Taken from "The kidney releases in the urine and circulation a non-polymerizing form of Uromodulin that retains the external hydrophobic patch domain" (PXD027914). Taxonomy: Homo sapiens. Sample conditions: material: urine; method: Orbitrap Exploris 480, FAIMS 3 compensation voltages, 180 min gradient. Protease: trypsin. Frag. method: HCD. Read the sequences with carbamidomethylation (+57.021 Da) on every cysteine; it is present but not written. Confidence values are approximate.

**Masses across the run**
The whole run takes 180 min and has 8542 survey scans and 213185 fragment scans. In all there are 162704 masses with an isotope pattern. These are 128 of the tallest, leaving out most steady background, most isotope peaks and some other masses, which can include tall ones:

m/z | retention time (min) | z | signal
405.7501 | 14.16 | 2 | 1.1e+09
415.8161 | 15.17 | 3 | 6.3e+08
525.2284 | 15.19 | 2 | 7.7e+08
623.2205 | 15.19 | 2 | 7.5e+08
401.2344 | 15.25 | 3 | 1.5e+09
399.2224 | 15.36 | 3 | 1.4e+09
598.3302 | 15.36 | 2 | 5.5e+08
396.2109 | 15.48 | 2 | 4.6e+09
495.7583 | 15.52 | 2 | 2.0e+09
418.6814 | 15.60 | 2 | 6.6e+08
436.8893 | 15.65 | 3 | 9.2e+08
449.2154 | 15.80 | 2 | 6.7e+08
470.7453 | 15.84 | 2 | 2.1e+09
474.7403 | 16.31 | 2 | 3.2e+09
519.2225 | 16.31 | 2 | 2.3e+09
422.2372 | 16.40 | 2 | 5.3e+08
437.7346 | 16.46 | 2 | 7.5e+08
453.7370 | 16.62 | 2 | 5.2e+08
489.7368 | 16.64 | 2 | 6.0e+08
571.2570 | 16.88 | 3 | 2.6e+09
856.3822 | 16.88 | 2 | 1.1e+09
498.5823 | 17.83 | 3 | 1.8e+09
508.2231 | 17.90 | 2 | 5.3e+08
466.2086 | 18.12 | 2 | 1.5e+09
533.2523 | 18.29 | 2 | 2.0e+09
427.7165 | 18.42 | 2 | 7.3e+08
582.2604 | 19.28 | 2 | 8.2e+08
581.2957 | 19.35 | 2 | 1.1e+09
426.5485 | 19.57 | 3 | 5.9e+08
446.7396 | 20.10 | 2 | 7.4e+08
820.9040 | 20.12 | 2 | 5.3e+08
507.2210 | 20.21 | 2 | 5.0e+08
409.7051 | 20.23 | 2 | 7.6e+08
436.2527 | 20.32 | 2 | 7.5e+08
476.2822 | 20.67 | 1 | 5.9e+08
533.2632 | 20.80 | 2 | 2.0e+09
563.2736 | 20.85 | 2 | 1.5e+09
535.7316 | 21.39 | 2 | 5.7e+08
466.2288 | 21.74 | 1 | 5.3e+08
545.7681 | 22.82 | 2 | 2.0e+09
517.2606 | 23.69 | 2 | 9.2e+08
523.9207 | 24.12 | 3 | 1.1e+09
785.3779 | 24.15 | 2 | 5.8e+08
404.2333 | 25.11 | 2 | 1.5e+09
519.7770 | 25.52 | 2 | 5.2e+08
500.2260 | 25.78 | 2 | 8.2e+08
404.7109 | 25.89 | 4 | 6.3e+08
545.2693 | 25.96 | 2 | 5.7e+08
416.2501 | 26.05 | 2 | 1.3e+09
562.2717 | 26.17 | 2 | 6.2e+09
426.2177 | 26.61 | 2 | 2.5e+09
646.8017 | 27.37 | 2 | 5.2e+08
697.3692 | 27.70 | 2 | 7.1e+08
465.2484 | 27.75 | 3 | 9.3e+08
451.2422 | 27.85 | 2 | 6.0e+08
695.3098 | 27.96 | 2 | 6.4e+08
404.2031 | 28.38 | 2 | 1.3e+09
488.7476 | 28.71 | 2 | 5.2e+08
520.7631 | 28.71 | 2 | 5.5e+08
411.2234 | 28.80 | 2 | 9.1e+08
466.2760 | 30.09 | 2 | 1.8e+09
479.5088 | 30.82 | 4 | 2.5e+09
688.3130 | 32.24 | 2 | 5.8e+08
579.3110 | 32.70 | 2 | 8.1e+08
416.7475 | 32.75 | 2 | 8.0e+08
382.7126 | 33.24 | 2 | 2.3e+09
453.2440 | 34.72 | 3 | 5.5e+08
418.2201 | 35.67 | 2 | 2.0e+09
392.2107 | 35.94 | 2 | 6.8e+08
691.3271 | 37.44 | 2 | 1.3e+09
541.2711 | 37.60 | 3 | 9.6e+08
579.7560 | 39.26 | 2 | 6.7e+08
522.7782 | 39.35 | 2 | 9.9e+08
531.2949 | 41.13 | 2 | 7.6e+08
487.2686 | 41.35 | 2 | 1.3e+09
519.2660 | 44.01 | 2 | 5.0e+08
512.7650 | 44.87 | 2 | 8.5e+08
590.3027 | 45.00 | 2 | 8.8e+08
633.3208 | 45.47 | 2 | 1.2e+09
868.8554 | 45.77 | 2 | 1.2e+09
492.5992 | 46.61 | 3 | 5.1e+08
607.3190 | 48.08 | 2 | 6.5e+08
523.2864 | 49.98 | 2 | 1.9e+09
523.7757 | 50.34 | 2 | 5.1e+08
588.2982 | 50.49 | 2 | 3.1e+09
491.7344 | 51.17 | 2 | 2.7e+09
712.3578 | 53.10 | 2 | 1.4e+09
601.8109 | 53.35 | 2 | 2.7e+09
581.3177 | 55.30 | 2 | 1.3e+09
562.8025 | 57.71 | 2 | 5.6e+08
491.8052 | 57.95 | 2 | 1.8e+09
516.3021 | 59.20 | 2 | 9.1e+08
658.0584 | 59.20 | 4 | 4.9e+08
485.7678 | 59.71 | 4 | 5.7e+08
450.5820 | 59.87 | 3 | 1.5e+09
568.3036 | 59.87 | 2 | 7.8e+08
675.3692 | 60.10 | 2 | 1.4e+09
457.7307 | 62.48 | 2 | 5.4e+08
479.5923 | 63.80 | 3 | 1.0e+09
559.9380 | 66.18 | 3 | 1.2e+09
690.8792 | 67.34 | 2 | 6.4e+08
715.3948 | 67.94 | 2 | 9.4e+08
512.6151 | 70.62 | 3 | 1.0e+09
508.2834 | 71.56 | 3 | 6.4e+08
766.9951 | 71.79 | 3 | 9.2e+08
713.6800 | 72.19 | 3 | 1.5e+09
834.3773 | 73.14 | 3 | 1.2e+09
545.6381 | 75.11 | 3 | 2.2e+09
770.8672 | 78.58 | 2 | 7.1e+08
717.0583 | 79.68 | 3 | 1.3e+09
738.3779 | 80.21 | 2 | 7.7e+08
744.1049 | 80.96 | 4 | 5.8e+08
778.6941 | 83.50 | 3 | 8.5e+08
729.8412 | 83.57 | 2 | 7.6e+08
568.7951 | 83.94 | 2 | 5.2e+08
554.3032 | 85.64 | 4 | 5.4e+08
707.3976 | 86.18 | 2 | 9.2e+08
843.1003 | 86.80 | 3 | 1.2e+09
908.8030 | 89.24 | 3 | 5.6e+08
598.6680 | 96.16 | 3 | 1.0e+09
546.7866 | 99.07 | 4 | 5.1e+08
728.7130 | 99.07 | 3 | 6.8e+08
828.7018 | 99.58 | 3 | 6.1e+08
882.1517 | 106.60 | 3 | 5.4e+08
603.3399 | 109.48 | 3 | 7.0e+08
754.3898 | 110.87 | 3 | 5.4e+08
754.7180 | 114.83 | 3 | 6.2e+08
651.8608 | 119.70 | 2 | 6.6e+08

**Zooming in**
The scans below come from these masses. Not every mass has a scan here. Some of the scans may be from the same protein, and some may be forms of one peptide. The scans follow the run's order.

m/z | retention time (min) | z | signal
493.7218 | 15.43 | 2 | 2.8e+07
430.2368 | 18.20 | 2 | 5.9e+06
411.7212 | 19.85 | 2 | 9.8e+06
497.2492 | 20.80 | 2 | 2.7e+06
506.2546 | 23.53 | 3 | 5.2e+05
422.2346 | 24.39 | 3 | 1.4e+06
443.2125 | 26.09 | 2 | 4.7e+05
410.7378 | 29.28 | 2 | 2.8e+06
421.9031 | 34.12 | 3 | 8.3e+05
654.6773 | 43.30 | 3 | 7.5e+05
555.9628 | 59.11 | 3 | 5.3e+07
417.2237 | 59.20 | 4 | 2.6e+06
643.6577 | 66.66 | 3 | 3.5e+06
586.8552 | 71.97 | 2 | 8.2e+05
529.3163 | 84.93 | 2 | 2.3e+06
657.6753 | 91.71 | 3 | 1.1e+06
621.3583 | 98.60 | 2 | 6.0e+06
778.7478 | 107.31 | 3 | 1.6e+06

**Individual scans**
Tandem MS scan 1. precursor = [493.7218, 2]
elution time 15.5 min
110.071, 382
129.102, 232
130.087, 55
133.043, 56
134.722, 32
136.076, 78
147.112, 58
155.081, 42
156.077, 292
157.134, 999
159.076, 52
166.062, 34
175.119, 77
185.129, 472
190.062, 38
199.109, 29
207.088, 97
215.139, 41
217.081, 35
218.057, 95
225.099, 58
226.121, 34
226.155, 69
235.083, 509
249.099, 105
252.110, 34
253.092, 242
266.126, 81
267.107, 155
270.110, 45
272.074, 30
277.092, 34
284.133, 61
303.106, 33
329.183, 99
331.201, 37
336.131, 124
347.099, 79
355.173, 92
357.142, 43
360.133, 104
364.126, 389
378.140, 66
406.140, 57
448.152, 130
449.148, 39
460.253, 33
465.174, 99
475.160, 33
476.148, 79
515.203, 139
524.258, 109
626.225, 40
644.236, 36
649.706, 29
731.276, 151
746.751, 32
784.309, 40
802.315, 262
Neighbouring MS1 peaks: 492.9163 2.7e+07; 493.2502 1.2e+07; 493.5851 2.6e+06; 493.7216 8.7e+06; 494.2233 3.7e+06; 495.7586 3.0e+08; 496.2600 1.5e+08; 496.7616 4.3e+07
Rank 1: ALASECAQH
How sure: 0.99
Fragment matches:
110.071, 382 "imm H"
129.102, 232 "?"
130.087, 55 "?"
133.043, 56 "imm C(cam)"
134.722, 32 "?"
136.076, 78 "?"
147.112, 58 "?"
155.081, 42 "?"
156.077, 292 "y1"
157.134, 999 "a2"
159.076, 52 "internal-AS"
166.062, 34 "?"
175.119, 77 "?"
185.129, 472 "b2"
190.062, 38 "?"
199.109, 29 "?"
207.088, 97 "?"
215.139, 41 "?"
217.081, 35 "internal-SE"
218.057, 95 "?"
225.099, 58 "?"
226.121, 34 "?"
226.155, 69 "?"
235.083, 509 "?"
249.099, 105 "?"
252.110, 34 "?"
253.092, 242 "?"
266.126, 81 "y2-18"
267.107, 155 "y2-17"
270.110, 45 "?"
272.074, 30 "?"
277.092, 34 "?"
284.133, 61 "y2"
303.106, 33 "?"
329.183, 99 "?"
331.201, 37 "?"
336.131, 124 "?"
347.099, 79 "?"
355.173, 92 "y3"
357.142, 43 "y6-18(2+)"
360.133, 104 "internal-CAQ"
364.126, 389 "?"
378.140, 66 "?"
406.140, 57 "?"
448.152, 130 "internal-ASEC"
449.148, 39 "?"
460.253, 33 "?"
465.174, 99 "?"
475.160, 33 "?"
476.148, 79 "?"
515.203, 139 "y4"
524.258, 109 "?"
626.225, 40 "?"
644.236, 36 "?"
649.706, 29 "?"
731.276, 151 "y6"
746.751, 32 "?"
784.309, 40 "y7-18"
802.315, 262 "y7"

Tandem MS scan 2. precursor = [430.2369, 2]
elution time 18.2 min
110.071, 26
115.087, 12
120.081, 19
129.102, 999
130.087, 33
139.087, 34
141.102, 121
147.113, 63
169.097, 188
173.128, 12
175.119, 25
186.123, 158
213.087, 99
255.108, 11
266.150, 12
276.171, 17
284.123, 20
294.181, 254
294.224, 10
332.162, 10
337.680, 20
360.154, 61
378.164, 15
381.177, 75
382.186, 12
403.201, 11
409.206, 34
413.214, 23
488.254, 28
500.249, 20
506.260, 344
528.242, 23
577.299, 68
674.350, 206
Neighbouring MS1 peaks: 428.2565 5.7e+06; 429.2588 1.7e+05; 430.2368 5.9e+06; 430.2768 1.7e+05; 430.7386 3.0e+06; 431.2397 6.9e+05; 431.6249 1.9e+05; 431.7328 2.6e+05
Rank 1: GKPAPDFK
How sure: 0.99
Fragment matches:
110.071, 26 "?"
115.087, 12 "?"
120.081, 19 "imm F"
129.102, 999 "y1-18"
130.087, 33 "y1-17"
139.087, 34 "?"
141.102, 121 "?"
147.113, 63 "y1"
169.097, 188 "b2-17"
173.128, 12 "?"
175.119, 25 "?"
186.123, 158 "b2"
213.087, 99 "internal-PD"
255.108, 11 "?"
266.150, 12 "b3-17"
276.171, 17 "y2-18"
284.123, 20 "internal-APD"
294.181, 254 "y2"
294.224, 10 "?"
332.162, 10 "?"
337.680, 20 "y6(2+)"
360.154, 61 "internal-PDF"
378.164, 15 "?"
381.177, 75 "internal-PAPD"
382.186, 12 "?"
403.201, 11 "?"
409.206, 34 "y3"
413.214, 23 "?"
488.254, 28 "y4-18"
500.249, 20 "?"
506.260, 344 "y4"
528.242, 23 "internal-PAPDF"
577.299, 68 "y5"
674.350, 206 "y6"

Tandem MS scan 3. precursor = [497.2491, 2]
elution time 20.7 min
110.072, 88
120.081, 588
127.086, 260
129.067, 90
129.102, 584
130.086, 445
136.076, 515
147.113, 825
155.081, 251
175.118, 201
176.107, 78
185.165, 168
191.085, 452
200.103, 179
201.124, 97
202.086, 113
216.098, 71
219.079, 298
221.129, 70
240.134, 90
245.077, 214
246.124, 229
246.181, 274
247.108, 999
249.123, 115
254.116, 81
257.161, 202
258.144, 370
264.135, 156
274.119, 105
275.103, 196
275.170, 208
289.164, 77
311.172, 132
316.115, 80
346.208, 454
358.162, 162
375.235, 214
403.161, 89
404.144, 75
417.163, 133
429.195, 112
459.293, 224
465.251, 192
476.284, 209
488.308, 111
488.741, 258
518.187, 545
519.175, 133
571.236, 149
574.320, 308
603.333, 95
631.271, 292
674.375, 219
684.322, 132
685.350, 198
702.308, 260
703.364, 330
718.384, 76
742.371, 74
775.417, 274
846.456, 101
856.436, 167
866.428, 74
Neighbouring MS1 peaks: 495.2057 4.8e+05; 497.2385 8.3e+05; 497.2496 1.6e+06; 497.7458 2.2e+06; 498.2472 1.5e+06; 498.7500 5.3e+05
Rank 1: M(ox)ATADEIVK
How sure: 0.99
Fragment matches:
110.072, 88 "?"
120.081, 588 "?"
127.086, 260 "?"
129.067, 90 "?"
129.102, 584 "y1-18"
130.086, 445 "y1-17"
136.076, 515 "?"
147.113, 825 "y1"
155.081, 251 "b2-64"
175.118, 201 "?"
176.107, 78 "?"
185.165, 168 "?"
191.085, 452 "a2"
200.103, 179 "?"
201.124, 97 "?"
202.086, 113 "?"
216.098, 71 "?"
219.079, 298 "b2"
221.129, 70 "?"
240.134, 90 "?"
245.077, 214 "?"
246.124, 229 "?"
246.181, 274 "y2"
247.108, 999 "?"
249.123, 115 "?"
254.116, 81 "?"
257.161, 202 "?"
258.144, 370 "?"
264.135, 156 "?"
274.119, 105 "?"
275.103, 196 "?"
275.170, 208 "?"
289.164, 77 "?"
311.172, 132 "?"
316.115, 80 "internal-ADE"
346.208, 454 "?"
358.162, 162 "internal-DEI"
375.235, 214 "?"
403.161, 89 "?"
404.144, 75 "?"
417.163, 133 "internal-TADE"
429.195, 112 "internal-ADEI"
459.293, 224 "?"
465.251, 192 "precursor-64(2+)"
476.284, 209 "?"
488.308, 111 "y4"
488.741, 258 "?"
518.187, 545 "?"
519.175, 133 "?"
571.236, 149 "b6-64"
574.320, 308 "?"
603.333, 95 "y5"
631.271, 292 "?"
674.375, 219 "y6"
684.322, 132 "b7-64"
685.350, 198 "?"
702.308, 260 "?"
703.364, 330 "?"
718.384, 76 "?"
742.371, 74 "?"
775.417, 274 "y7"
846.456, 101 "y8"
856.436, 167 "?"
866.428, 74 "?"

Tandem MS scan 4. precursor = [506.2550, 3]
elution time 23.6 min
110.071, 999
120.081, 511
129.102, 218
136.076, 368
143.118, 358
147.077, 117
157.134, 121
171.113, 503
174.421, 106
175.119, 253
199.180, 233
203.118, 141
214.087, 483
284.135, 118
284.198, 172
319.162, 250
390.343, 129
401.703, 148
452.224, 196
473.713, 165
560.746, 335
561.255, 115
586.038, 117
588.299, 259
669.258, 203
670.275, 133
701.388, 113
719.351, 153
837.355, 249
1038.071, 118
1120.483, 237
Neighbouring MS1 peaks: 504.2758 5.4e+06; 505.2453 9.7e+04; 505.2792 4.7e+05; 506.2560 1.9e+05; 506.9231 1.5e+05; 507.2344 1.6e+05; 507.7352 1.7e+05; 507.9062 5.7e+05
Rank 1: VALLSGGGSGHEPAHAG
How sure: 0.90
Fragment matches:
110.071, 999 "imm H"
120.081, 511 "?"
129.102, 218 "?"
136.076, 368 "?"
143.118, 358 "a2"
147.077, 117 "y2"
157.134, 121 "?"
171.113, 503 "b2"
174.421, 106 "?"
175.119, 253 "?"
199.180, 233 "?"
203.118, 141 "?"
214.087, 483 "?"
284.135, 118 "y3"
284.198, 172 "b3"
319.162, 250 "?"
390.343, 129 "?"
401.703, 148 "?"
452.224, 196 "y5"
473.713, 165 "?"
560.746, 335 "y13(2+)"
561.255, 115 "?"
586.038, 117 "?"
588.299, 259 "?"
669.258, 203 "?"
670.275, 133 "?"
701.388, 113 "?"
719.351, 153 "?"
837.355, 249 "?"
1038.071, 118 "?"
1120.483, 237 "y13"

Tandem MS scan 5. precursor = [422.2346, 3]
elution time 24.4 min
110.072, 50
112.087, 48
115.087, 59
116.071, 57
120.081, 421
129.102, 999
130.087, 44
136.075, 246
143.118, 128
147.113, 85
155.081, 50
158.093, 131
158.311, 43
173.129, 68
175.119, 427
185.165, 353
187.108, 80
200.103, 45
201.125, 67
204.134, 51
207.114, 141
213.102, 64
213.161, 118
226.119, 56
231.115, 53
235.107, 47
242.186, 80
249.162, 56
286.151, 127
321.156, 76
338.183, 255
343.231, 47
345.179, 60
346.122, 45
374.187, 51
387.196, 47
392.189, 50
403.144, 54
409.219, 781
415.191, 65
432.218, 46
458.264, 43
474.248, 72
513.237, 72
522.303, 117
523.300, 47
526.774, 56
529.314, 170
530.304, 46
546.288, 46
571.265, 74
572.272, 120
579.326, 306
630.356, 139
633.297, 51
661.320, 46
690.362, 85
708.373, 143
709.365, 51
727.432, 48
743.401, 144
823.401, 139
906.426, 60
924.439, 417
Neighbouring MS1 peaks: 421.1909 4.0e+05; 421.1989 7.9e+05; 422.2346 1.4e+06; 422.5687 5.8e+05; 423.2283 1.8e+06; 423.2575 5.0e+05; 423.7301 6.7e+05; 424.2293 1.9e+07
Rank 1: VLKTDEGIAYR
How sure: 0.99
Fragment matches:
110.072, 50 "?"
112.087, 48 "imm R-17"
115.087, 59 "?"
116.071, 57 "?"
120.081, 421 "?"
129.102, 999 "?"
130.087, 44 "?"
136.075, 246 "imm Y"
143.118, 128 "?"
147.113, 85 "?"
155.081, 50 "?"
158.093, 131 "y1-17"
158.311, 43 "?"
173.129, 68 "?"
175.119, 427 "y1"
185.165, 353 "a2"
187.108, 80 "?"
200.103, 45 "?"
201.125, 67 "?"
204.134, 51 "?"
207.114, 141 "internal-AY-28"
213.102, 64 "?"
213.161, 118 "b2"
226.119, 56 "?"
231.115, 53 "?"
235.107, 47 "internal-AY"
242.186, 80 "internal-LK"
249.162, 56 "?"
286.151, 127 "?"
321.156, 76 "y2-17"
338.183, 255 "y2"
343.231, 47 "?"
345.179, 60 "internal-KTD"
346.122, 45 "?"
374.187, 51 "?"
387.196, 47 "?"
392.189, 50 "y3-17"
403.144, 54 "internal-TDEG"
409.219, 781 "y3"
415.191, 65 "?"
432.218, 46 "?"
458.264, 43 "internal-LKTD"
474.248, 72 "?"
513.237, 72 "?"
522.303, 117 "y4"
523.300, 47 "?"
526.774, 56 "y9(2+)"
529.314, 170 "?"
530.304, 46 "?"
546.288, 46 "?"
571.265, 74 "?"
572.272, 120 "?"
579.326, 306 "y5"
630.356, 139 "?"
633.297, 51 "?"
661.320, 46 "?"
690.362, 85 "y6-18"
708.373, 143 "y6"
709.365, 51 "?"
727.432, 48 "?"
743.401, 144 "b7"
823.401, 139 "y7"
906.426, 60 "y8-18"
924.439, 417 "y8"

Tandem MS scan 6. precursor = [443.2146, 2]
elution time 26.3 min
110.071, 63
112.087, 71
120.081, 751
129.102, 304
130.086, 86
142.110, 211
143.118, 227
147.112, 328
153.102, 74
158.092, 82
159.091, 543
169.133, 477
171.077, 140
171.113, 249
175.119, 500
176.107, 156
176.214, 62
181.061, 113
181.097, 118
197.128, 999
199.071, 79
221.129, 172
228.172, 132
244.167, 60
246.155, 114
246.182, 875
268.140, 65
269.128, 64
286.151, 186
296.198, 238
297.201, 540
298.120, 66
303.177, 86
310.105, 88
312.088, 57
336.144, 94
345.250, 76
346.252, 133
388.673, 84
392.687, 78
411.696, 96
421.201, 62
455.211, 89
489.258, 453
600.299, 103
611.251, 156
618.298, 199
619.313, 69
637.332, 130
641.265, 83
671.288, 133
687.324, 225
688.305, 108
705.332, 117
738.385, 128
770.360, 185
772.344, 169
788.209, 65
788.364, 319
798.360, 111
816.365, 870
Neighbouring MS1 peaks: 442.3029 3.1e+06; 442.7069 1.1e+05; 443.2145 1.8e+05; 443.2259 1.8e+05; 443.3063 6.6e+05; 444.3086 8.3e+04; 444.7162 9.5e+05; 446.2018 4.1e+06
Rank 1: no confident match

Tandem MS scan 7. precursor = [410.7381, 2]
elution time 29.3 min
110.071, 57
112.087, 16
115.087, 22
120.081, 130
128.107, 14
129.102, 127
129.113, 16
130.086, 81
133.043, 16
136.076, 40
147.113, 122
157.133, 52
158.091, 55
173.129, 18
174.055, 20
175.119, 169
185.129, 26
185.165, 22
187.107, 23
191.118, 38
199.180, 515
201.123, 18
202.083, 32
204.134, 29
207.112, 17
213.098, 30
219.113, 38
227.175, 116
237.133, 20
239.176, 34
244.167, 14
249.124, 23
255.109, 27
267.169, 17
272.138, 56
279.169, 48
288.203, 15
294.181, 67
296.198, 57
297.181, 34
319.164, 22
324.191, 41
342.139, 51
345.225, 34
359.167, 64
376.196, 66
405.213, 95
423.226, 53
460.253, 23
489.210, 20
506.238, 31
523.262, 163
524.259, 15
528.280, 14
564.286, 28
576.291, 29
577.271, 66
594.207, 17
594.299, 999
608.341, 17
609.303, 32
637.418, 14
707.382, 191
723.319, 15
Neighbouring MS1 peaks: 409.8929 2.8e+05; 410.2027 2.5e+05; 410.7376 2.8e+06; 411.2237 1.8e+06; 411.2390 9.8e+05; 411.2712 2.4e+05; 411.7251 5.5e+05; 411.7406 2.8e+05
Rank 1: IIAFSNR
How sure: 0.99
Fragment matches:
110.071, 57 "?"
112.087, 16 "imm R-17"
115.087, 22 "?"
120.081, 130 "imm F"
128.107, 14 "?"
129.102, 127 "?"
129.113, 16 "imm R"
130.086, 81 "?"
133.043, 16 "?"
136.076, 40 "?"
147.113, 122 "?"
157.133, 52 "internal-IA-28"
158.091, 55 "y1-17"
173.129, 18 "?"
174.055, 20 "?"
175.119, 169 "y1"
185.129, 26 "internal-IA"
185.165, 22 "?"
187.107, 23 "?"
191.118, 38 "internal-AF-28"
199.180, 515 "a2"
201.123, 18 "?"
202.083, 32 "internal-SN"
204.134, 29 "?"
207.112, 17 "?"
213.098, 30 "?"
219.113, 38 "internal-AF"
227.175, 116 "b2"
237.133, 20 "?"
239.176, 34 "?"
244.167, 14 "?"
249.124, 23 "?"
255.109, 27 "?"
267.169, 17 "?"
272.138, 56 "y2-17"
279.169, 48 "?"
288.203, 15 "?"
294.181, 67 "?"
296.198, 57 "?"
297.181, 34 "?"
319.164, 22 "?"
324.191, 41 "?"
342.139, 51 "?"
345.225, 34 "?"
359.167, 64 "y3-17"
376.196, 66 "y3"
405.213, 95 "?"
423.226, 53 "?"
460.253, 23 "?"
489.210, 20 "?"
506.238, 31 "y4-17"
523.262, 163 "y4"
524.259, 15 "?"
528.280, 14 "?"
564.286, 28 "?"
576.291, 29 "y5-18"
577.271, 66 "y5-17"
594.207, 17 "?"
594.299, 999 "y5"
608.341, 17 "?"
609.303, 32 "?"
637.418, 14 "?"
707.382, 191 "y6"
723.319, 15 "?"

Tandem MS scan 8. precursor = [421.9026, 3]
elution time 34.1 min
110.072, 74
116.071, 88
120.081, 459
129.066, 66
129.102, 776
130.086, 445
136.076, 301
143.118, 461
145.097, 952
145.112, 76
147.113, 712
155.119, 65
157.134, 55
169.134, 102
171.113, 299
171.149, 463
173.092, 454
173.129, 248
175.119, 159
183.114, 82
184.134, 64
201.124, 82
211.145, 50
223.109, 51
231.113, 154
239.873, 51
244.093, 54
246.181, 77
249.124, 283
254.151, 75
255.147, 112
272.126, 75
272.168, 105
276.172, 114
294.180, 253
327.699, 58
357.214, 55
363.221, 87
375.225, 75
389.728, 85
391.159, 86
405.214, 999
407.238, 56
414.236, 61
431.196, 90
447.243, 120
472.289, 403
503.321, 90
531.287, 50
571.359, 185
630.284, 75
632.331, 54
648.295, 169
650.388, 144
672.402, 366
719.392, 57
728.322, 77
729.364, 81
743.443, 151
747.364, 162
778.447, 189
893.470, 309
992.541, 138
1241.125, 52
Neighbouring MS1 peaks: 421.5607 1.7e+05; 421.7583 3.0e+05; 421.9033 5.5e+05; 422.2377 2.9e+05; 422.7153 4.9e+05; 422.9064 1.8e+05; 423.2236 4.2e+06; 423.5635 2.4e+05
Rank 1: TAVVDGAFKEVK
How sure: 0.99
Fragment matches:
110.072, 74 "?"
116.071, 88 "?"
120.081, 459 "imm F"
129.066, 66 "?"
129.102, 776 "y1-18"
130.086, 445 "y1-17"
136.076, 301 "?"
143.118, 461 "?"
145.097, 952 "a2"
145.112, 76 "?"
147.113, 712 "y1"
155.119, 65 "?"
157.134, 55 "?"
169.134, 102 "?"
171.113, 299 "?"
171.149, 463 "?"
173.092, 454 "b2"
173.129, 248 "?"
175.119, 159 "?"
183.114, 82 "?"
184.134, 64 "?"
201.124, 82 "?"
211.145, 50 "?"
223.109, 51 "?"
231.113, 154 "?"
239.873, 51 "?"
244.093, 54 "internal-DGA"
246.181, 77 "y2"
249.124, 283 "?"
254.151, 75 "b3-18"
255.147, 112 "?"
272.126, 75 "internal-VDG"
272.168, 105 "?"
276.172, 114 "?"
294.180, 253 "?"
327.699, 58 "?"
357.214, 55 "y3-18"
363.221, 87 "?"
375.225, 75 "y3"
389.728, 85 "y7(2+)"
391.159, 86 "internal-DGAF"
405.214, 999 "internal-FKE"
407.238, 56 "?"
414.236, 61 "?"
431.196, 90 "?"
447.243, 120 "y8(2+)"
472.289, 403 "?"
503.321, 90 "y4"
531.287, 50 "?"
571.359, 185 "?"
630.284, 75 "?"
632.331, 54 "?"
648.295, 169 "?"
650.388, 144 "y5"
672.402, 366 "?"
719.392, 57 "?"
728.322, 77 "?"
729.364, 81 "?"
743.443, 151 "?"
747.364, 162 "?"
778.447, 189 "y7"
893.470, 309 "y8"
992.541, 138 "y9"
1241.125, 52 "?"

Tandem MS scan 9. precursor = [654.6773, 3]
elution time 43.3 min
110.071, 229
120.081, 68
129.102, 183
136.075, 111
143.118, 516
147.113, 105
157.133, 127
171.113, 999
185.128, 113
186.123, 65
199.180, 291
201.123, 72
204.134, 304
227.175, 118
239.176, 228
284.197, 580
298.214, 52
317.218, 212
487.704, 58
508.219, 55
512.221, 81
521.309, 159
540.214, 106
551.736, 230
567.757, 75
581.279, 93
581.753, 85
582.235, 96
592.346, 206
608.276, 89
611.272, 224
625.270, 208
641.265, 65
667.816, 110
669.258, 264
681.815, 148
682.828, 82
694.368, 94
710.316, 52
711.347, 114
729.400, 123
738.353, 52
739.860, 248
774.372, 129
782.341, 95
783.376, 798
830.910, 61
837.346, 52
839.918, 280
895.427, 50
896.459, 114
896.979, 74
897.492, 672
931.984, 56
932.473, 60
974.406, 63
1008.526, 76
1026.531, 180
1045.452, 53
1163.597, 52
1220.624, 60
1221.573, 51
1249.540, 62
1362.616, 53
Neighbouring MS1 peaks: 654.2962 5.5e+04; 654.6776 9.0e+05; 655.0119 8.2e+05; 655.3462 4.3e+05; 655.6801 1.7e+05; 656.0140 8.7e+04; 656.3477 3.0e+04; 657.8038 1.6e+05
Against scan 4, the neutral mass is about 445.27 Da heavier. Recurring here: that scan's b2 and b3. Moved by the same mass, divided by the ion's charge: scan 4's y2 to 592.346 (y6 here), y3 to 729.400 (y7 here), y5 to 897.492 (y9 here), y13(2+) to 783.376 (y17(2+) here).
Rank 1: VALLSGGGSGHEPAHAGFIGK
How sure: 0.99
Fragment matches:
110.071, 229 "imm H"
120.081, 68 "imm F"
129.102, 183 "y1-18"
136.075, 111 "?"
143.118, 516 "a2"
147.113, 105 "y1"
157.133, 127 "internal-AL-28"
171.113, 999 "b2"
185.128, 113 "internal-AL"
186.123, 65 "y2-18"
199.180, 291 "internal-LL-28"
201.123, 72 "internal-LS"
204.134, 304 "y2"
227.175, 118 "internal-LL"
239.176, 228 "?"
284.197, 580 "b3"
298.214, 52 "internal-ALL"
317.218, 212 "y3"
487.704, 58 "?"
508.219, 55 "?"
512.221, 81 "?"
521.309, 159 "y5"
540.214, 106 "?"
551.736, 230 "?"
567.757, 75 "?"
581.279, 93 "internal-PAHAGF"
581.753, 85 "?"
582.235, 96 "?"
592.346, 206 "y6"
608.276, 89 "?"
611.272, 224 "?"
625.270, 208 "?"
641.265, 65 "?"
667.816, 110 "?"
669.258, 264 "?"
681.815, 148 "?"
682.828, 82 "?"
694.368, 94 "?"
710.316, 52 "?"
711.347, 114 "y15(2+)"
729.400, 123 "y7"
738.353, 52 "?"
739.860, 248 "y16(2+)"
774.372, 129 "y17-18(2+)"
782.341, 95 "?"
783.376, 798 "y17(2+)"
830.910, 61 "y18-18(2+)"
837.346, 52 "?"
839.918, 280 "y18(2+)"
895.427, 50 "?"
896.459, 114 "y19(2+)"
896.979, 74 "?"
897.492, 672 "y9"
931.984, 56 "y20(2+)"
932.473, 60 "?"
974.406, 63 "?"
1008.526, 76 "y10-18"
1026.531, 180 "y10"
1045.452, 53 "?"
1163.597, 52 "y11"
1220.624, 60 "y12"
1221.573, 51 "?"
1249.540, 62 "?"
1362.616, 53 "?"

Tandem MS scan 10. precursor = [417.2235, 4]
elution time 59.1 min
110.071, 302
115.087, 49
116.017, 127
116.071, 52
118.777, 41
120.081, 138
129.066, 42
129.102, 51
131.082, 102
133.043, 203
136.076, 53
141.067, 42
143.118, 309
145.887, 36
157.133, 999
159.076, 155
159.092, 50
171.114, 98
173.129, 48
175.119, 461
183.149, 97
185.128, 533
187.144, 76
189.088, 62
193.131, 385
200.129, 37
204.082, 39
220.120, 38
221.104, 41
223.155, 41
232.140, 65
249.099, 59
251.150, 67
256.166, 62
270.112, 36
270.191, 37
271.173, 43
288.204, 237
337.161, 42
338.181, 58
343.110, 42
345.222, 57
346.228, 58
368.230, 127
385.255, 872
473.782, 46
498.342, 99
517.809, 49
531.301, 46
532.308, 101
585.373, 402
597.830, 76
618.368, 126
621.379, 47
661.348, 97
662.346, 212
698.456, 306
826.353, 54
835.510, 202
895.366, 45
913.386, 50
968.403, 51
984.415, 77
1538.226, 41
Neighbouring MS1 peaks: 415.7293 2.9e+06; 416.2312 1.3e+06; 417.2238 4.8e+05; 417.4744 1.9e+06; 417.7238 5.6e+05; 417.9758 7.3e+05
Rank 1: ALASECAQHLSLPLR
How sure: 0.99
Fragment matches:
110.071, 302 "imm H"
115.087, 49 "?"
116.017, 127 "?"
116.071, 52 "?"
118.777, 41 "?"
120.081, 138 "?"
129.066, 42 "?"
129.102, 51 "?"
131.082, 102 "internal-AS-28"
133.043, 203 "imm C(cam)"
136.076, 53 "?"
141.067, 42 "internal-AS-18"
143.118, 309 "?"
145.887, 36 "?"
157.133, 999 "a2"
159.076, 155 "internal-AS"
159.092, 50 "?"
171.114, 98 "?"
173.129, 48 "?"
175.119, 461 "y1"
183.149, 97 "?"
185.128, 533 "b2"
187.144, 76 "?"
189.088, 62 "?"
193.131, 385 "y3(2+)"
200.129, 37 "?"
204.082, 39 "?"
220.120, 38 "?"
221.104, 41 "?"
223.155, 41 "internal-HL-28"
232.140, 65 "?"
249.099, 59 "?"
251.150, 67 "internal-HL"
256.166, 62 "b3"
270.112, 36 "?"
270.191, 37 "y2-18"
271.173, 43 "y2-17"
288.204, 237 "y2"
337.161, 42 "internal-AQH"
338.181, 58 "internal-HLS"
343.110, 42 "?"
345.222, 57 "?"
346.228, 58 "?"
368.230, 127 "y3-17"
385.255, 872 "y3"
473.782, 46 "y8-17(2+)"
498.342, 99 "y4"
517.809, 49 "y9(2+)"
531.301, 46 "?"
532.308, 101 "?"
585.373, 402 "y5"
597.830, 76 "y10(2+)"
618.368, 126 "?"
621.379, 47 "?"
661.348, 97 "?"
662.346, 212 "y11(2+)"
698.456, 306 "y6"
826.353, 54 "?"
835.510, 202 "y7"
895.366, 45 "?"
913.386, 50 "?"
968.403, 51 "?"
984.415, 77 "?"
1538.226, 41 "?"

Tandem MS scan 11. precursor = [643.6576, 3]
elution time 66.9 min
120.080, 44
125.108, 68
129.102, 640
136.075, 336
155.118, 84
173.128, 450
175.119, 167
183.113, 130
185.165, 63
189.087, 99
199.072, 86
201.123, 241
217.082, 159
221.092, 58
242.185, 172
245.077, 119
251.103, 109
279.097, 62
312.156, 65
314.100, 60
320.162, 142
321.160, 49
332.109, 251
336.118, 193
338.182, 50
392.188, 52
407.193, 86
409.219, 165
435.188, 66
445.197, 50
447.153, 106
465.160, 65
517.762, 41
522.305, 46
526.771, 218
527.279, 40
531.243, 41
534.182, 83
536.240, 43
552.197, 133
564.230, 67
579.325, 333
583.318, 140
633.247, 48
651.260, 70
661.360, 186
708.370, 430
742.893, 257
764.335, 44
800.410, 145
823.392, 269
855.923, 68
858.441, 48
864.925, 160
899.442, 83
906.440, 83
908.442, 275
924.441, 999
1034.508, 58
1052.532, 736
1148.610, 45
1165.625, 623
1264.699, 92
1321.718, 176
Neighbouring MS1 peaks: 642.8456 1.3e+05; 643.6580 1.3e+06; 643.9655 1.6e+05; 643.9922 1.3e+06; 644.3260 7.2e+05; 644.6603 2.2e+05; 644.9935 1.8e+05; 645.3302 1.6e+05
Relative to scan 5, the neutral mass is about 664.27 Da heavier. The peaks in common include scan 5's y2, y3, y4, y5, y6, y7, y8 and y9(2+).
Rank 1: LSEDYGVLKTDEGIAYR
How sure: 0.99
Fragment matches:
120.080, 44 "?"
125.108, 68 "?"
129.102, 640 "?"
136.075, 336 "imm Y"
155.118, 84 "?"
173.128, 450 "a2"
175.119, 167 "y1"
183.113, 130 "b2-18"
185.165, 63 "?"
189.087, 99 "internal-SE-28"
199.072, 86 "internal-SE-18"
201.123, 241 "b2"
217.082, 159 "internal-SE"
221.092, 58 "internal-YG"
242.185, 172 "internal-LK"
245.077, 119 "internal-ED"
251.103, 109 "internal-DY-28"
279.097, 62 "internal-DY"
312.156, 65 "b3-18"
314.100, 60 "internal-SED-18"
320.162, 142 "internal-YGV"
321.160, 49 "y2-17"
332.109, 251 "internal-SED"
336.118, 193 "internal-DYG"
338.182, 50 "y2"
392.188, 52 "y3-17"
407.193, 86 "?"
409.219, 165 "y3"
435.188, 66 "internal-DYGV"
445.197, 50 "b4"
447.153, 106 "?"
465.160, 65 "internal-EDYG"
517.762, 41 "y9-18(2+)"
522.305, 46 "y4"
526.771, 218 "y9(2+)"
527.279, 40 "?"
531.243, 41 "?"
534.182, 83 "?"
536.240, 43 "?"
552.197, 133 "?"
564.230, 67 "?"
579.325, 333 "y5"
583.318, 140 "y10(2+)"
633.247, 48 "?"
651.260, 70 "?"
661.360, 186 "y12(2+)"
708.370, 430 "y6"
742.893, 257 "y13(2+)"
764.335, 44 "b7"
800.410, 145 "y14(2+)"
823.392, 269 "y7"
855.923, 68 "y15-18(2+)"
858.441, 48 "?"
864.925, 160 "y15(2+)"
899.442, 83 "y16-18(2+)"
906.440, 83 "y8-18"
908.442, 275 "y16(2+)"
924.441, 999 "y8"
1034.508, 58 "y9-18"
1052.532, 736 "y9"
1148.610, 45 "y10-17"
1165.625, 623 "y10"
1264.699, 92 "y11"
1321.718, 176 "y12"

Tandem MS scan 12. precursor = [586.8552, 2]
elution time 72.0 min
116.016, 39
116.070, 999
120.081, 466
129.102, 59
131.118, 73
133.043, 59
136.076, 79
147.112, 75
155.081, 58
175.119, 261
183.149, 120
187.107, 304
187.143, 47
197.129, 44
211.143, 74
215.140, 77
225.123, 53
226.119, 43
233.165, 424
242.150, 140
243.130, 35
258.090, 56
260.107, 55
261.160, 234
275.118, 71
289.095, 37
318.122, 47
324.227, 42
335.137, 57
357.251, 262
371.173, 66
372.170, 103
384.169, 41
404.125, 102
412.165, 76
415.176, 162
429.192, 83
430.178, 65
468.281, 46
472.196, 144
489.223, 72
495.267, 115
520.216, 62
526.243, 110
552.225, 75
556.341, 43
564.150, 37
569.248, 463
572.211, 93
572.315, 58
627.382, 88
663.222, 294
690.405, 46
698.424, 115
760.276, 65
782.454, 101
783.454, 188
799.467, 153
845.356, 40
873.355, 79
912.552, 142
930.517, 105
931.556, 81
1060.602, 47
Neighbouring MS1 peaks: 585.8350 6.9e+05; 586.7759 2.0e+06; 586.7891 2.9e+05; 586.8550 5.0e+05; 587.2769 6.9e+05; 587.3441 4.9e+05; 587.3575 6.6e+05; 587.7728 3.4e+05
Rank 1: LFLTAAAQPLK
How sure: 0.99
Fragment matches:
116.016, 39 "?"
116.070, 999 "?"
120.081, 466 "imm F"
129.102, 59 "y1-18"
131.118, 73 "?"
133.043, 59 "?"
136.076, 79 "?"
147.112, 75 "y1"
155.081, 58 "?"
175.119, 261 "?"
183.149, 120 "?"
187.107, 304 "?"
187.143, 47 "?"
197.129, 44 "?"
211.143, 74 "?"
215.140, 77 "?"
225.123, 53 "?"
226.119, 43 "?"
233.165, 424 "a2"
242.150, 140 "?"
243.130, 35 "?"
258.090, 56 "?"
260.107, 55 "?"
261.160, 234 "b2"
275.118, 71 "?"
289.095, 37 "?"
318.122, 47 "?"
324.227, 42 "?"
335.137, 57 "?"
357.251, 262 "y3"
371.173, 66 "?"
372.170, 103 "?"
384.169, 41 "?"
404.125, 102 "?"
412.165, 76 "?"
415.176, 162 "?"
429.192, 83 "?"
430.178, 65 "?"
468.281, 46 "y4-17"
472.196, 144 "?"
489.223, 72 "?"
495.267, 115 "?"
520.216, 62 "?"
526.243, 110 "?"
552.225, 75 "?"
556.341, 43 "y5"
564.150, 37 "?"
569.248, 463 "?"
572.211, 93 "?"
572.315, 58 "?"
627.382, 88 "y6"
663.222, 294 "?"
690.405, 46 "?"
698.424, 115 "y7"
760.276, 65 "?"
782.454, 101 "?"
783.454, 188 "?"
799.467, 153 "y8"
845.356, 40 "?"
873.355, 79 "?"
912.552, 142 "y9"
930.517, 105 "?"
931.556, 81 "?"
1060.602, 47 "?"

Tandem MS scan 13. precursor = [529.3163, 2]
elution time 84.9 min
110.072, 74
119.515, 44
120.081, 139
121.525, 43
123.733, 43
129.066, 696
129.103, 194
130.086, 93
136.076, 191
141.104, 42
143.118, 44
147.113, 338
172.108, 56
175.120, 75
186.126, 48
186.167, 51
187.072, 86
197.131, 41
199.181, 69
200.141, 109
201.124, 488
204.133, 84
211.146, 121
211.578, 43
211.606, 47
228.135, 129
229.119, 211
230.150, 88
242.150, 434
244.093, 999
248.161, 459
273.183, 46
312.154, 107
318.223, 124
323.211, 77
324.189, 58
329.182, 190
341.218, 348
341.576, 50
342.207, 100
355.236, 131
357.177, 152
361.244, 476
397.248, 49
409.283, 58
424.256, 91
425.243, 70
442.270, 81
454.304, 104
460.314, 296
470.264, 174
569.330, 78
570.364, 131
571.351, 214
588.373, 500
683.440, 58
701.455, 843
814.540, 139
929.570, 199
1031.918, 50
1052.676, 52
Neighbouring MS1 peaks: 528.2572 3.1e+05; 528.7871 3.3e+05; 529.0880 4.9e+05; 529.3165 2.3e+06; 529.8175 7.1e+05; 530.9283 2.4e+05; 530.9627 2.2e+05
Rank 1: GADLLQVLTK
How sure: 0.99
Fragment matches:
110.072, 74 "?"
119.515, 44 "?"
120.081, 139 "?"
121.525, 43 "?"
123.733, 43 "?"
129.066, 696 "b2"
129.103, 194 "y1-18"
130.086, 93 "y1-17"
136.076, 191 "?"
141.104, 42 "?"
143.118, 44 "?"
147.113, 338 "y1"
172.108, 56 "?"
175.120, 75 "?"
186.126, 48 "?"
186.167, 51 "?"
187.072, 86 "internal-AD"
197.131, 41 "?"
199.181, 69 "?"
200.141, 109 "internal-QV-28"
201.124, 488 "internal-DL-28"
204.133, 84 "?"
211.146, 121 "?"
211.578, 43 "?"
211.606, 47 "?"
228.135, 129 "internal-QV"
229.119, 211 "internal-DL"
230.150, 88 "y2-18"
242.150, 434 "internal-LQ"
244.093, 999 "b3"
248.161, 459 "y2"
273.183, 46 "?"
312.154, 107 "?"
318.223, 124 "?"
323.211, 77 "?"
324.189, 58 "?"
329.182, 190 "a4"
341.218, 348 "internal-LQV"
341.576, 50 "?"
342.207, 100 "?"
355.236, 131 "internal-LLQ"
357.177, 152 "b4"
361.244, 476 "y3"
397.248, 49 "?"
409.283, 58 "?"
424.256, 91 "?"
425.243, 70 "?"
442.270, 81 "?"
454.304, 104 "internal-LLQV"
460.314, 296 "y4"
470.264, 174 "b5"
569.330, 78 "?"
570.364, 131 "y5-18"
571.351, 214 "y5-17"
588.373, 500 "y5"
683.440, 58 "y6-18"
701.455, 843 "y6"
814.540, 139 "y7"
929.570, 199 "y8"
1031.918, 50 "?"
1052.676, 52 "?"

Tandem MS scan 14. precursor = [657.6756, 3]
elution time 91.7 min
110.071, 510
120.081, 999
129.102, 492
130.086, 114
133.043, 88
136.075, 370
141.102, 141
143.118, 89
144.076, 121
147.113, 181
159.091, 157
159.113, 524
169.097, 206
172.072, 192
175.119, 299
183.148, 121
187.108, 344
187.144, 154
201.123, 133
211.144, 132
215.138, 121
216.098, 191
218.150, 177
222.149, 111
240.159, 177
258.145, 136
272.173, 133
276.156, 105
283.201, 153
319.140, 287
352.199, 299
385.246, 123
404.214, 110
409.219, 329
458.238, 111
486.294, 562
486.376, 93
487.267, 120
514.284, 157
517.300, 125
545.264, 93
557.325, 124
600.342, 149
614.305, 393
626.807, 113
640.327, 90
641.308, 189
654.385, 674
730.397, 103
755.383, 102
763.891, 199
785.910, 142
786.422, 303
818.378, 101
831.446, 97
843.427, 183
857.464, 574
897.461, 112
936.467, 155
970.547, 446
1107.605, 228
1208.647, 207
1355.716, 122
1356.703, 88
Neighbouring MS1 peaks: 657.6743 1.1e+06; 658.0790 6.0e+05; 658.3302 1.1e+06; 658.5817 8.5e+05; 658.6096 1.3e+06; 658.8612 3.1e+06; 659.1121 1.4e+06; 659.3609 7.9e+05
Rank 1: VSVDSQFTHLAWINTPR
How sure: 0.99
Fragment matches:
110.071, 510 "imm H"
120.081, 999 "imm F"
129.102, 492 "?"
130.086, 114 "?"
133.043, 88 "?"
136.075, 370 "?"
141.102, 141 "?"
143.118, 89 "?"
144.076, 121 "?"
147.113, 181 "?"
159.091, 157 "imm W"
159.113, 524 "a2"
169.097, 206 "b2-18"
172.072, 192 "?"
175.119, 299 "y1"
183.148, 121 "?"
187.108, 344 "b2"
187.144, 154 "?"
201.123, 133 "?"
211.144, 132 "?"
215.138, 121 "?"
216.098, 191 "internal-SQ"
218.150, 177 "?"
222.149, 111 "?"
240.159, 177 "?"
258.145, 136 "?"
272.173, 133 "y2"
276.156, 105 "?"
283.201, 153 "?"
319.140, 287 "?"
352.199, 299 "internal-THL"
385.246, 123 "?"
404.214, 110 "?"
409.219, 329 "?"
458.238, 111 "?"
486.294, 562 "?"
486.376, 93 "?"
487.267, 120 "y4"
514.284, 157 "?"
517.300, 125 "?"
545.264, 93 "?"
557.325, 124 "?"
600.342, 149 "y5"
614.305, 393 "?"
626.807, 113 "?"
640.327, 90 "?"
641.308, 189 "?"
654.385, 674 "?"
730.397, 103 "?"
755.383, 102 "?"
763.891, 199 "?"
785.910, 142 "y13(2+)"
786.422, 303 "y6"
818.378, 101 "?"
831.446, 97 "?"
843.427, 183 "y14(2+)"
857.464, 574 "y7"
897.461, 112 "?"
936.467, 155 "y16(2+)"
970.547, 446 "y8"
1107.605, 228 "y9"
1208.647, 207 "y10"
1355.716, 122 "y11"
1356.703, 88 "?"

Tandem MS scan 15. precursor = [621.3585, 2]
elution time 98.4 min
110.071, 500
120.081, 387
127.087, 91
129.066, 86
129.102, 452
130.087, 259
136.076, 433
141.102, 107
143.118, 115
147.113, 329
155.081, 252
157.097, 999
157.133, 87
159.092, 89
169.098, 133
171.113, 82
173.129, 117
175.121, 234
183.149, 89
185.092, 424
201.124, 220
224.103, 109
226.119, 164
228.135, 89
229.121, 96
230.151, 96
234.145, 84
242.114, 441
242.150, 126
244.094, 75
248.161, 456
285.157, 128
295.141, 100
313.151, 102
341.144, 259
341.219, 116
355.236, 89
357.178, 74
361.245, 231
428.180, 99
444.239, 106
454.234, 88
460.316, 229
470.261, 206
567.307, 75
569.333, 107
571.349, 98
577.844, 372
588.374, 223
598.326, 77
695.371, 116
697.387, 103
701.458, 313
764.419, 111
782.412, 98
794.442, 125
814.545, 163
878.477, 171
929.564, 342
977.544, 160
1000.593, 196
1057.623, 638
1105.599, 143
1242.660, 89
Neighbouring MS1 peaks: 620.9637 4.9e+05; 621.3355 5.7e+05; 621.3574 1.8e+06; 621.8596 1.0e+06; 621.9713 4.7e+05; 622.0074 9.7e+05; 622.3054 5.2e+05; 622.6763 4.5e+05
Against scan 13, this peptide measures about 184.08 Da heavier. Shared peaks include scan 13's y1, y2, y3, y4, y5, y6, y7 and y8. Moved by the same mass: scan 13's b2 to 313.151 (b4 here), b3 to 428.180 (b5 here).
Rank 1: SPGADLLQVLTK
How sure: 0.99
Fragment matches:
110.071, 500 "?"
120.081, 387 "?"
127.087, 91 "internal-PG-28"
129.066, 86 "internal-GA"
129.102, 452 "y1-18"
130.087, 259 "y1-17"
136.076, 433 "?"
141.102, 107 "?"
143.118, 115 "?"
147.113, 329 "y1"
155.081, 252 "internal-PG"
157.097, 999 "a2"
157.133, 87 "?"
159.092, 89 "?"
169.098, 133 "?"
171.113, 82 "?"
173.129, 117 "?"
175.121, 234 "?"
183.149, 89 "?"
185.092, 424 "b2"
201.124, 220 "internal-DL-28"
224.103, 109 "b3-18"
226.119, 164 "internal-PGA"
228.135, 89 "internal-QV"
229.121, 96 "internal-DL"
230.151, 96 "y2-18"
234.145, 84 "?"
242.114, 441 "b3"
242.150, 126 "internal-LQ"
244.094, 75 "internal-GAD"
248.161, 456 "y2"
285.157, 128 "a4"
295.141, 100 "b4-18"
313.151, 102 "b4"
341.144, 259 "internal-PGAD"
341.219, 116 "internal-LQV"
355.236, 89 "internal-LLQ"
357.178, 74 "internal-GADL"
361.245, 231 "y3"
428.180, 99 "b5"
444.239, 106 "?"
454.234, 88 "internal-PGADL"
460.316, 229 "y4"
470.261, 206 "internal-DLLQ"
567.307, 75 "?"
569.333, 107 "y11-17(2+)"
571.349, 98 "y5-17"
577.844, 372 "y11(2+)"
588.374, 223 "y5"
598.326, 77 "?"
695.371, 116 "?"
697.387, 103 "?"
701.458, 313 "y6"
764.419, 111 "?"
782.412, 98 "b8"
794.442, 125 "?"
814.545, 163 "y7"
878.477, 171 "?"
929.564, 342 "y8"
977.544, 160 "b10-17"
1000.593, 196 "y9"
1057.623, 638 "y10"
1105.599, 143 "?"
1242.660, 89 "?"

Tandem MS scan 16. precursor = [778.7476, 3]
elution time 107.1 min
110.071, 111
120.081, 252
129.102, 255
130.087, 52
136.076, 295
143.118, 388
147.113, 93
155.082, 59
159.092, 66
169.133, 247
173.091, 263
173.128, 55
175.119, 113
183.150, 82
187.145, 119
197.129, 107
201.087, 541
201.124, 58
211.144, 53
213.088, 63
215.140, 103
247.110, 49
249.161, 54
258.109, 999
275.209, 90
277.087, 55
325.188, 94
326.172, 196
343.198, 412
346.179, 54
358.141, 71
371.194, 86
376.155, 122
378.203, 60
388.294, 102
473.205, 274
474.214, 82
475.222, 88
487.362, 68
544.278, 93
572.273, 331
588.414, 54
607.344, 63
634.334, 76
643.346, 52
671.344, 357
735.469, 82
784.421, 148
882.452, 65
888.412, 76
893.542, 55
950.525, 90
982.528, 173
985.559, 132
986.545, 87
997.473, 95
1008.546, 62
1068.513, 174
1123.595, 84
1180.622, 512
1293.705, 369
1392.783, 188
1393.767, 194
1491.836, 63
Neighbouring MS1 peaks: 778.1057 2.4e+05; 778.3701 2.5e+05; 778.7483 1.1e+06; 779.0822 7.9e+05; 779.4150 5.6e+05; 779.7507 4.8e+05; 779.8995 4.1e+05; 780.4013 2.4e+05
Rank 1: AEGIPVEM(ox)VVIGDDSAFTVLKK
How sure: 0.99
Fragment matches:
110.071, 111 "?"
120.081, 252 "imm F"
129.102, 255 "y1-18"
130.087, 52 "y1-17"
136.076, 295 "?"
143.118, 388 "?"
147.113, 93 "y1"
155.082, 59 "?"
159.092, 66 "?"
169.133, 247 "internal-PV-28"
173.091, 263 "a2"
173.128, 55 "internal-TV-28"
175.119, 113 "?"
183.150, 82 "internal-IP-28"
187.145, 119 "?"
197.129, 107 "internal-PV"
201.087, 541 "b2"
201.124, 58 "internal-TV"
211.144, 53 "internal-IP"
213.088, 63 "?"
215.140, 103 "?"
247.110, 49 "internal-M(ox)V"
249.161, 54 "?"
258.109, 999 "b3"
275.209, 90 "y2"
277.087, 55 "internal-EM(ox)"
325.188, 94 "?"
326.172, 196 "internal-PVE"
343.198, 412 "a4"
346.179, 54 "internal-M(ox)VV"
358.141, 71 "internal-VEM(ox)-18"
371.194, 86 "b4"
376.155, 122 "internal-VEM(ox)"
378.203, 60 "?"
388.294, 102 "y3"
473.205, 274 "internal-PVEM(ox)"
474.214, 82 "?"
475.222, 88 "internal-VEM(ox)V"
487.362, 68 "y4"
544.278, 93 "?"
572.273, 331 "internal-PVEM(ox)V"
588.414, 54 "y5"
607.344, 63 "?"
634.334, 76 "?"
643.346, 52 "?"
671.344, 357 "internal-PVEM(ox)VV"
735.469, 82 "y6"
784.421, 148 "?"
882.452, 65 "?"
888.412, 76 "?"
893.542, 55 "y8"
950.525, 90 "y18-64(2+)"
982.528, 173 "y18(2+)"
985.559, 132 "?"
986.545, 87 "?"
997.473, 95 "?"
1008.546, 62 "?"
1068.513, 174 "?"
1123.595, 84 "y10"
1180.622, 512 "y11"
1293.705, 369 "y12"
1392.783, 188 "y13"
1393.767, 194 "?"
1491.836, 63 "y14"

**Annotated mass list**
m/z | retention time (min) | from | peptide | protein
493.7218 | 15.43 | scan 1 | ALASECAQH | PGLYRP1
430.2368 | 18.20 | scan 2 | GKPAPDFK | PRDX2
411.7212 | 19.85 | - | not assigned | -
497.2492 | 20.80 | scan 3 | M(ox)ATADEIVK | TKFC
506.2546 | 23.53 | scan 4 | VALLSGGGSGHEPAHAG | TKFC
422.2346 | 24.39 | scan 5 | VLKTDEGIAYR | PRDX2
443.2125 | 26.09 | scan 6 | not assigned | -
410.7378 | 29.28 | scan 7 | IIAFSNR | PRDX2
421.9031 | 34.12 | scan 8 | TAVVDGAFKEVK | PRDX2
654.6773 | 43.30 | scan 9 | VALLSGGGSGHEPAHAGFIGK | TKFC
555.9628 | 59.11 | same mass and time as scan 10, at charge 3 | ALASECAQHLSLPLR | PGLYRP1
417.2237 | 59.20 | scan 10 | ALASECAQHLSLPLR | PGLYRP1
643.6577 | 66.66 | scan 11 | LSEDYGVLKTDEGIAYR | PRDX2
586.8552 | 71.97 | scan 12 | LFLTAAAQPLK | TKFC
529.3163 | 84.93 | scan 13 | GADLLQVLTK | TKFC
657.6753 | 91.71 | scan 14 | VSVDSQFTHLAWINTPR | PRDX2
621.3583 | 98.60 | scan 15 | SPGADLLQVLTK | TKFC
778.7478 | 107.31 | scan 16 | AEGIPVEM(ox)VVIGDDSAFTVLKK | TKFC

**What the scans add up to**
- Scans 1 and 10: 2 peptides of Peptidoglycan recognition protein 1 (PGLYRP1, O75594). These scans cover residues 41-55 of its 196 residues.
- Scans 2, 5, 7, 8, 11 and 14: 6 peptides of Peroxiredoxin-2 (PRDX2, P32119). These scans cover residues 9-16, 18-29, 55-61, 75-91 and 111-127 of its 198 residues.
- Scans 3, 4, 9, 12, 13, 15 and 16: 7 peptides of Triokinase/FMN cyclase (TKFC, Q3LXA3). These scans cover residues 49-69, 127-148, 231-239, 453-463 and 511-522 of its 575 residues.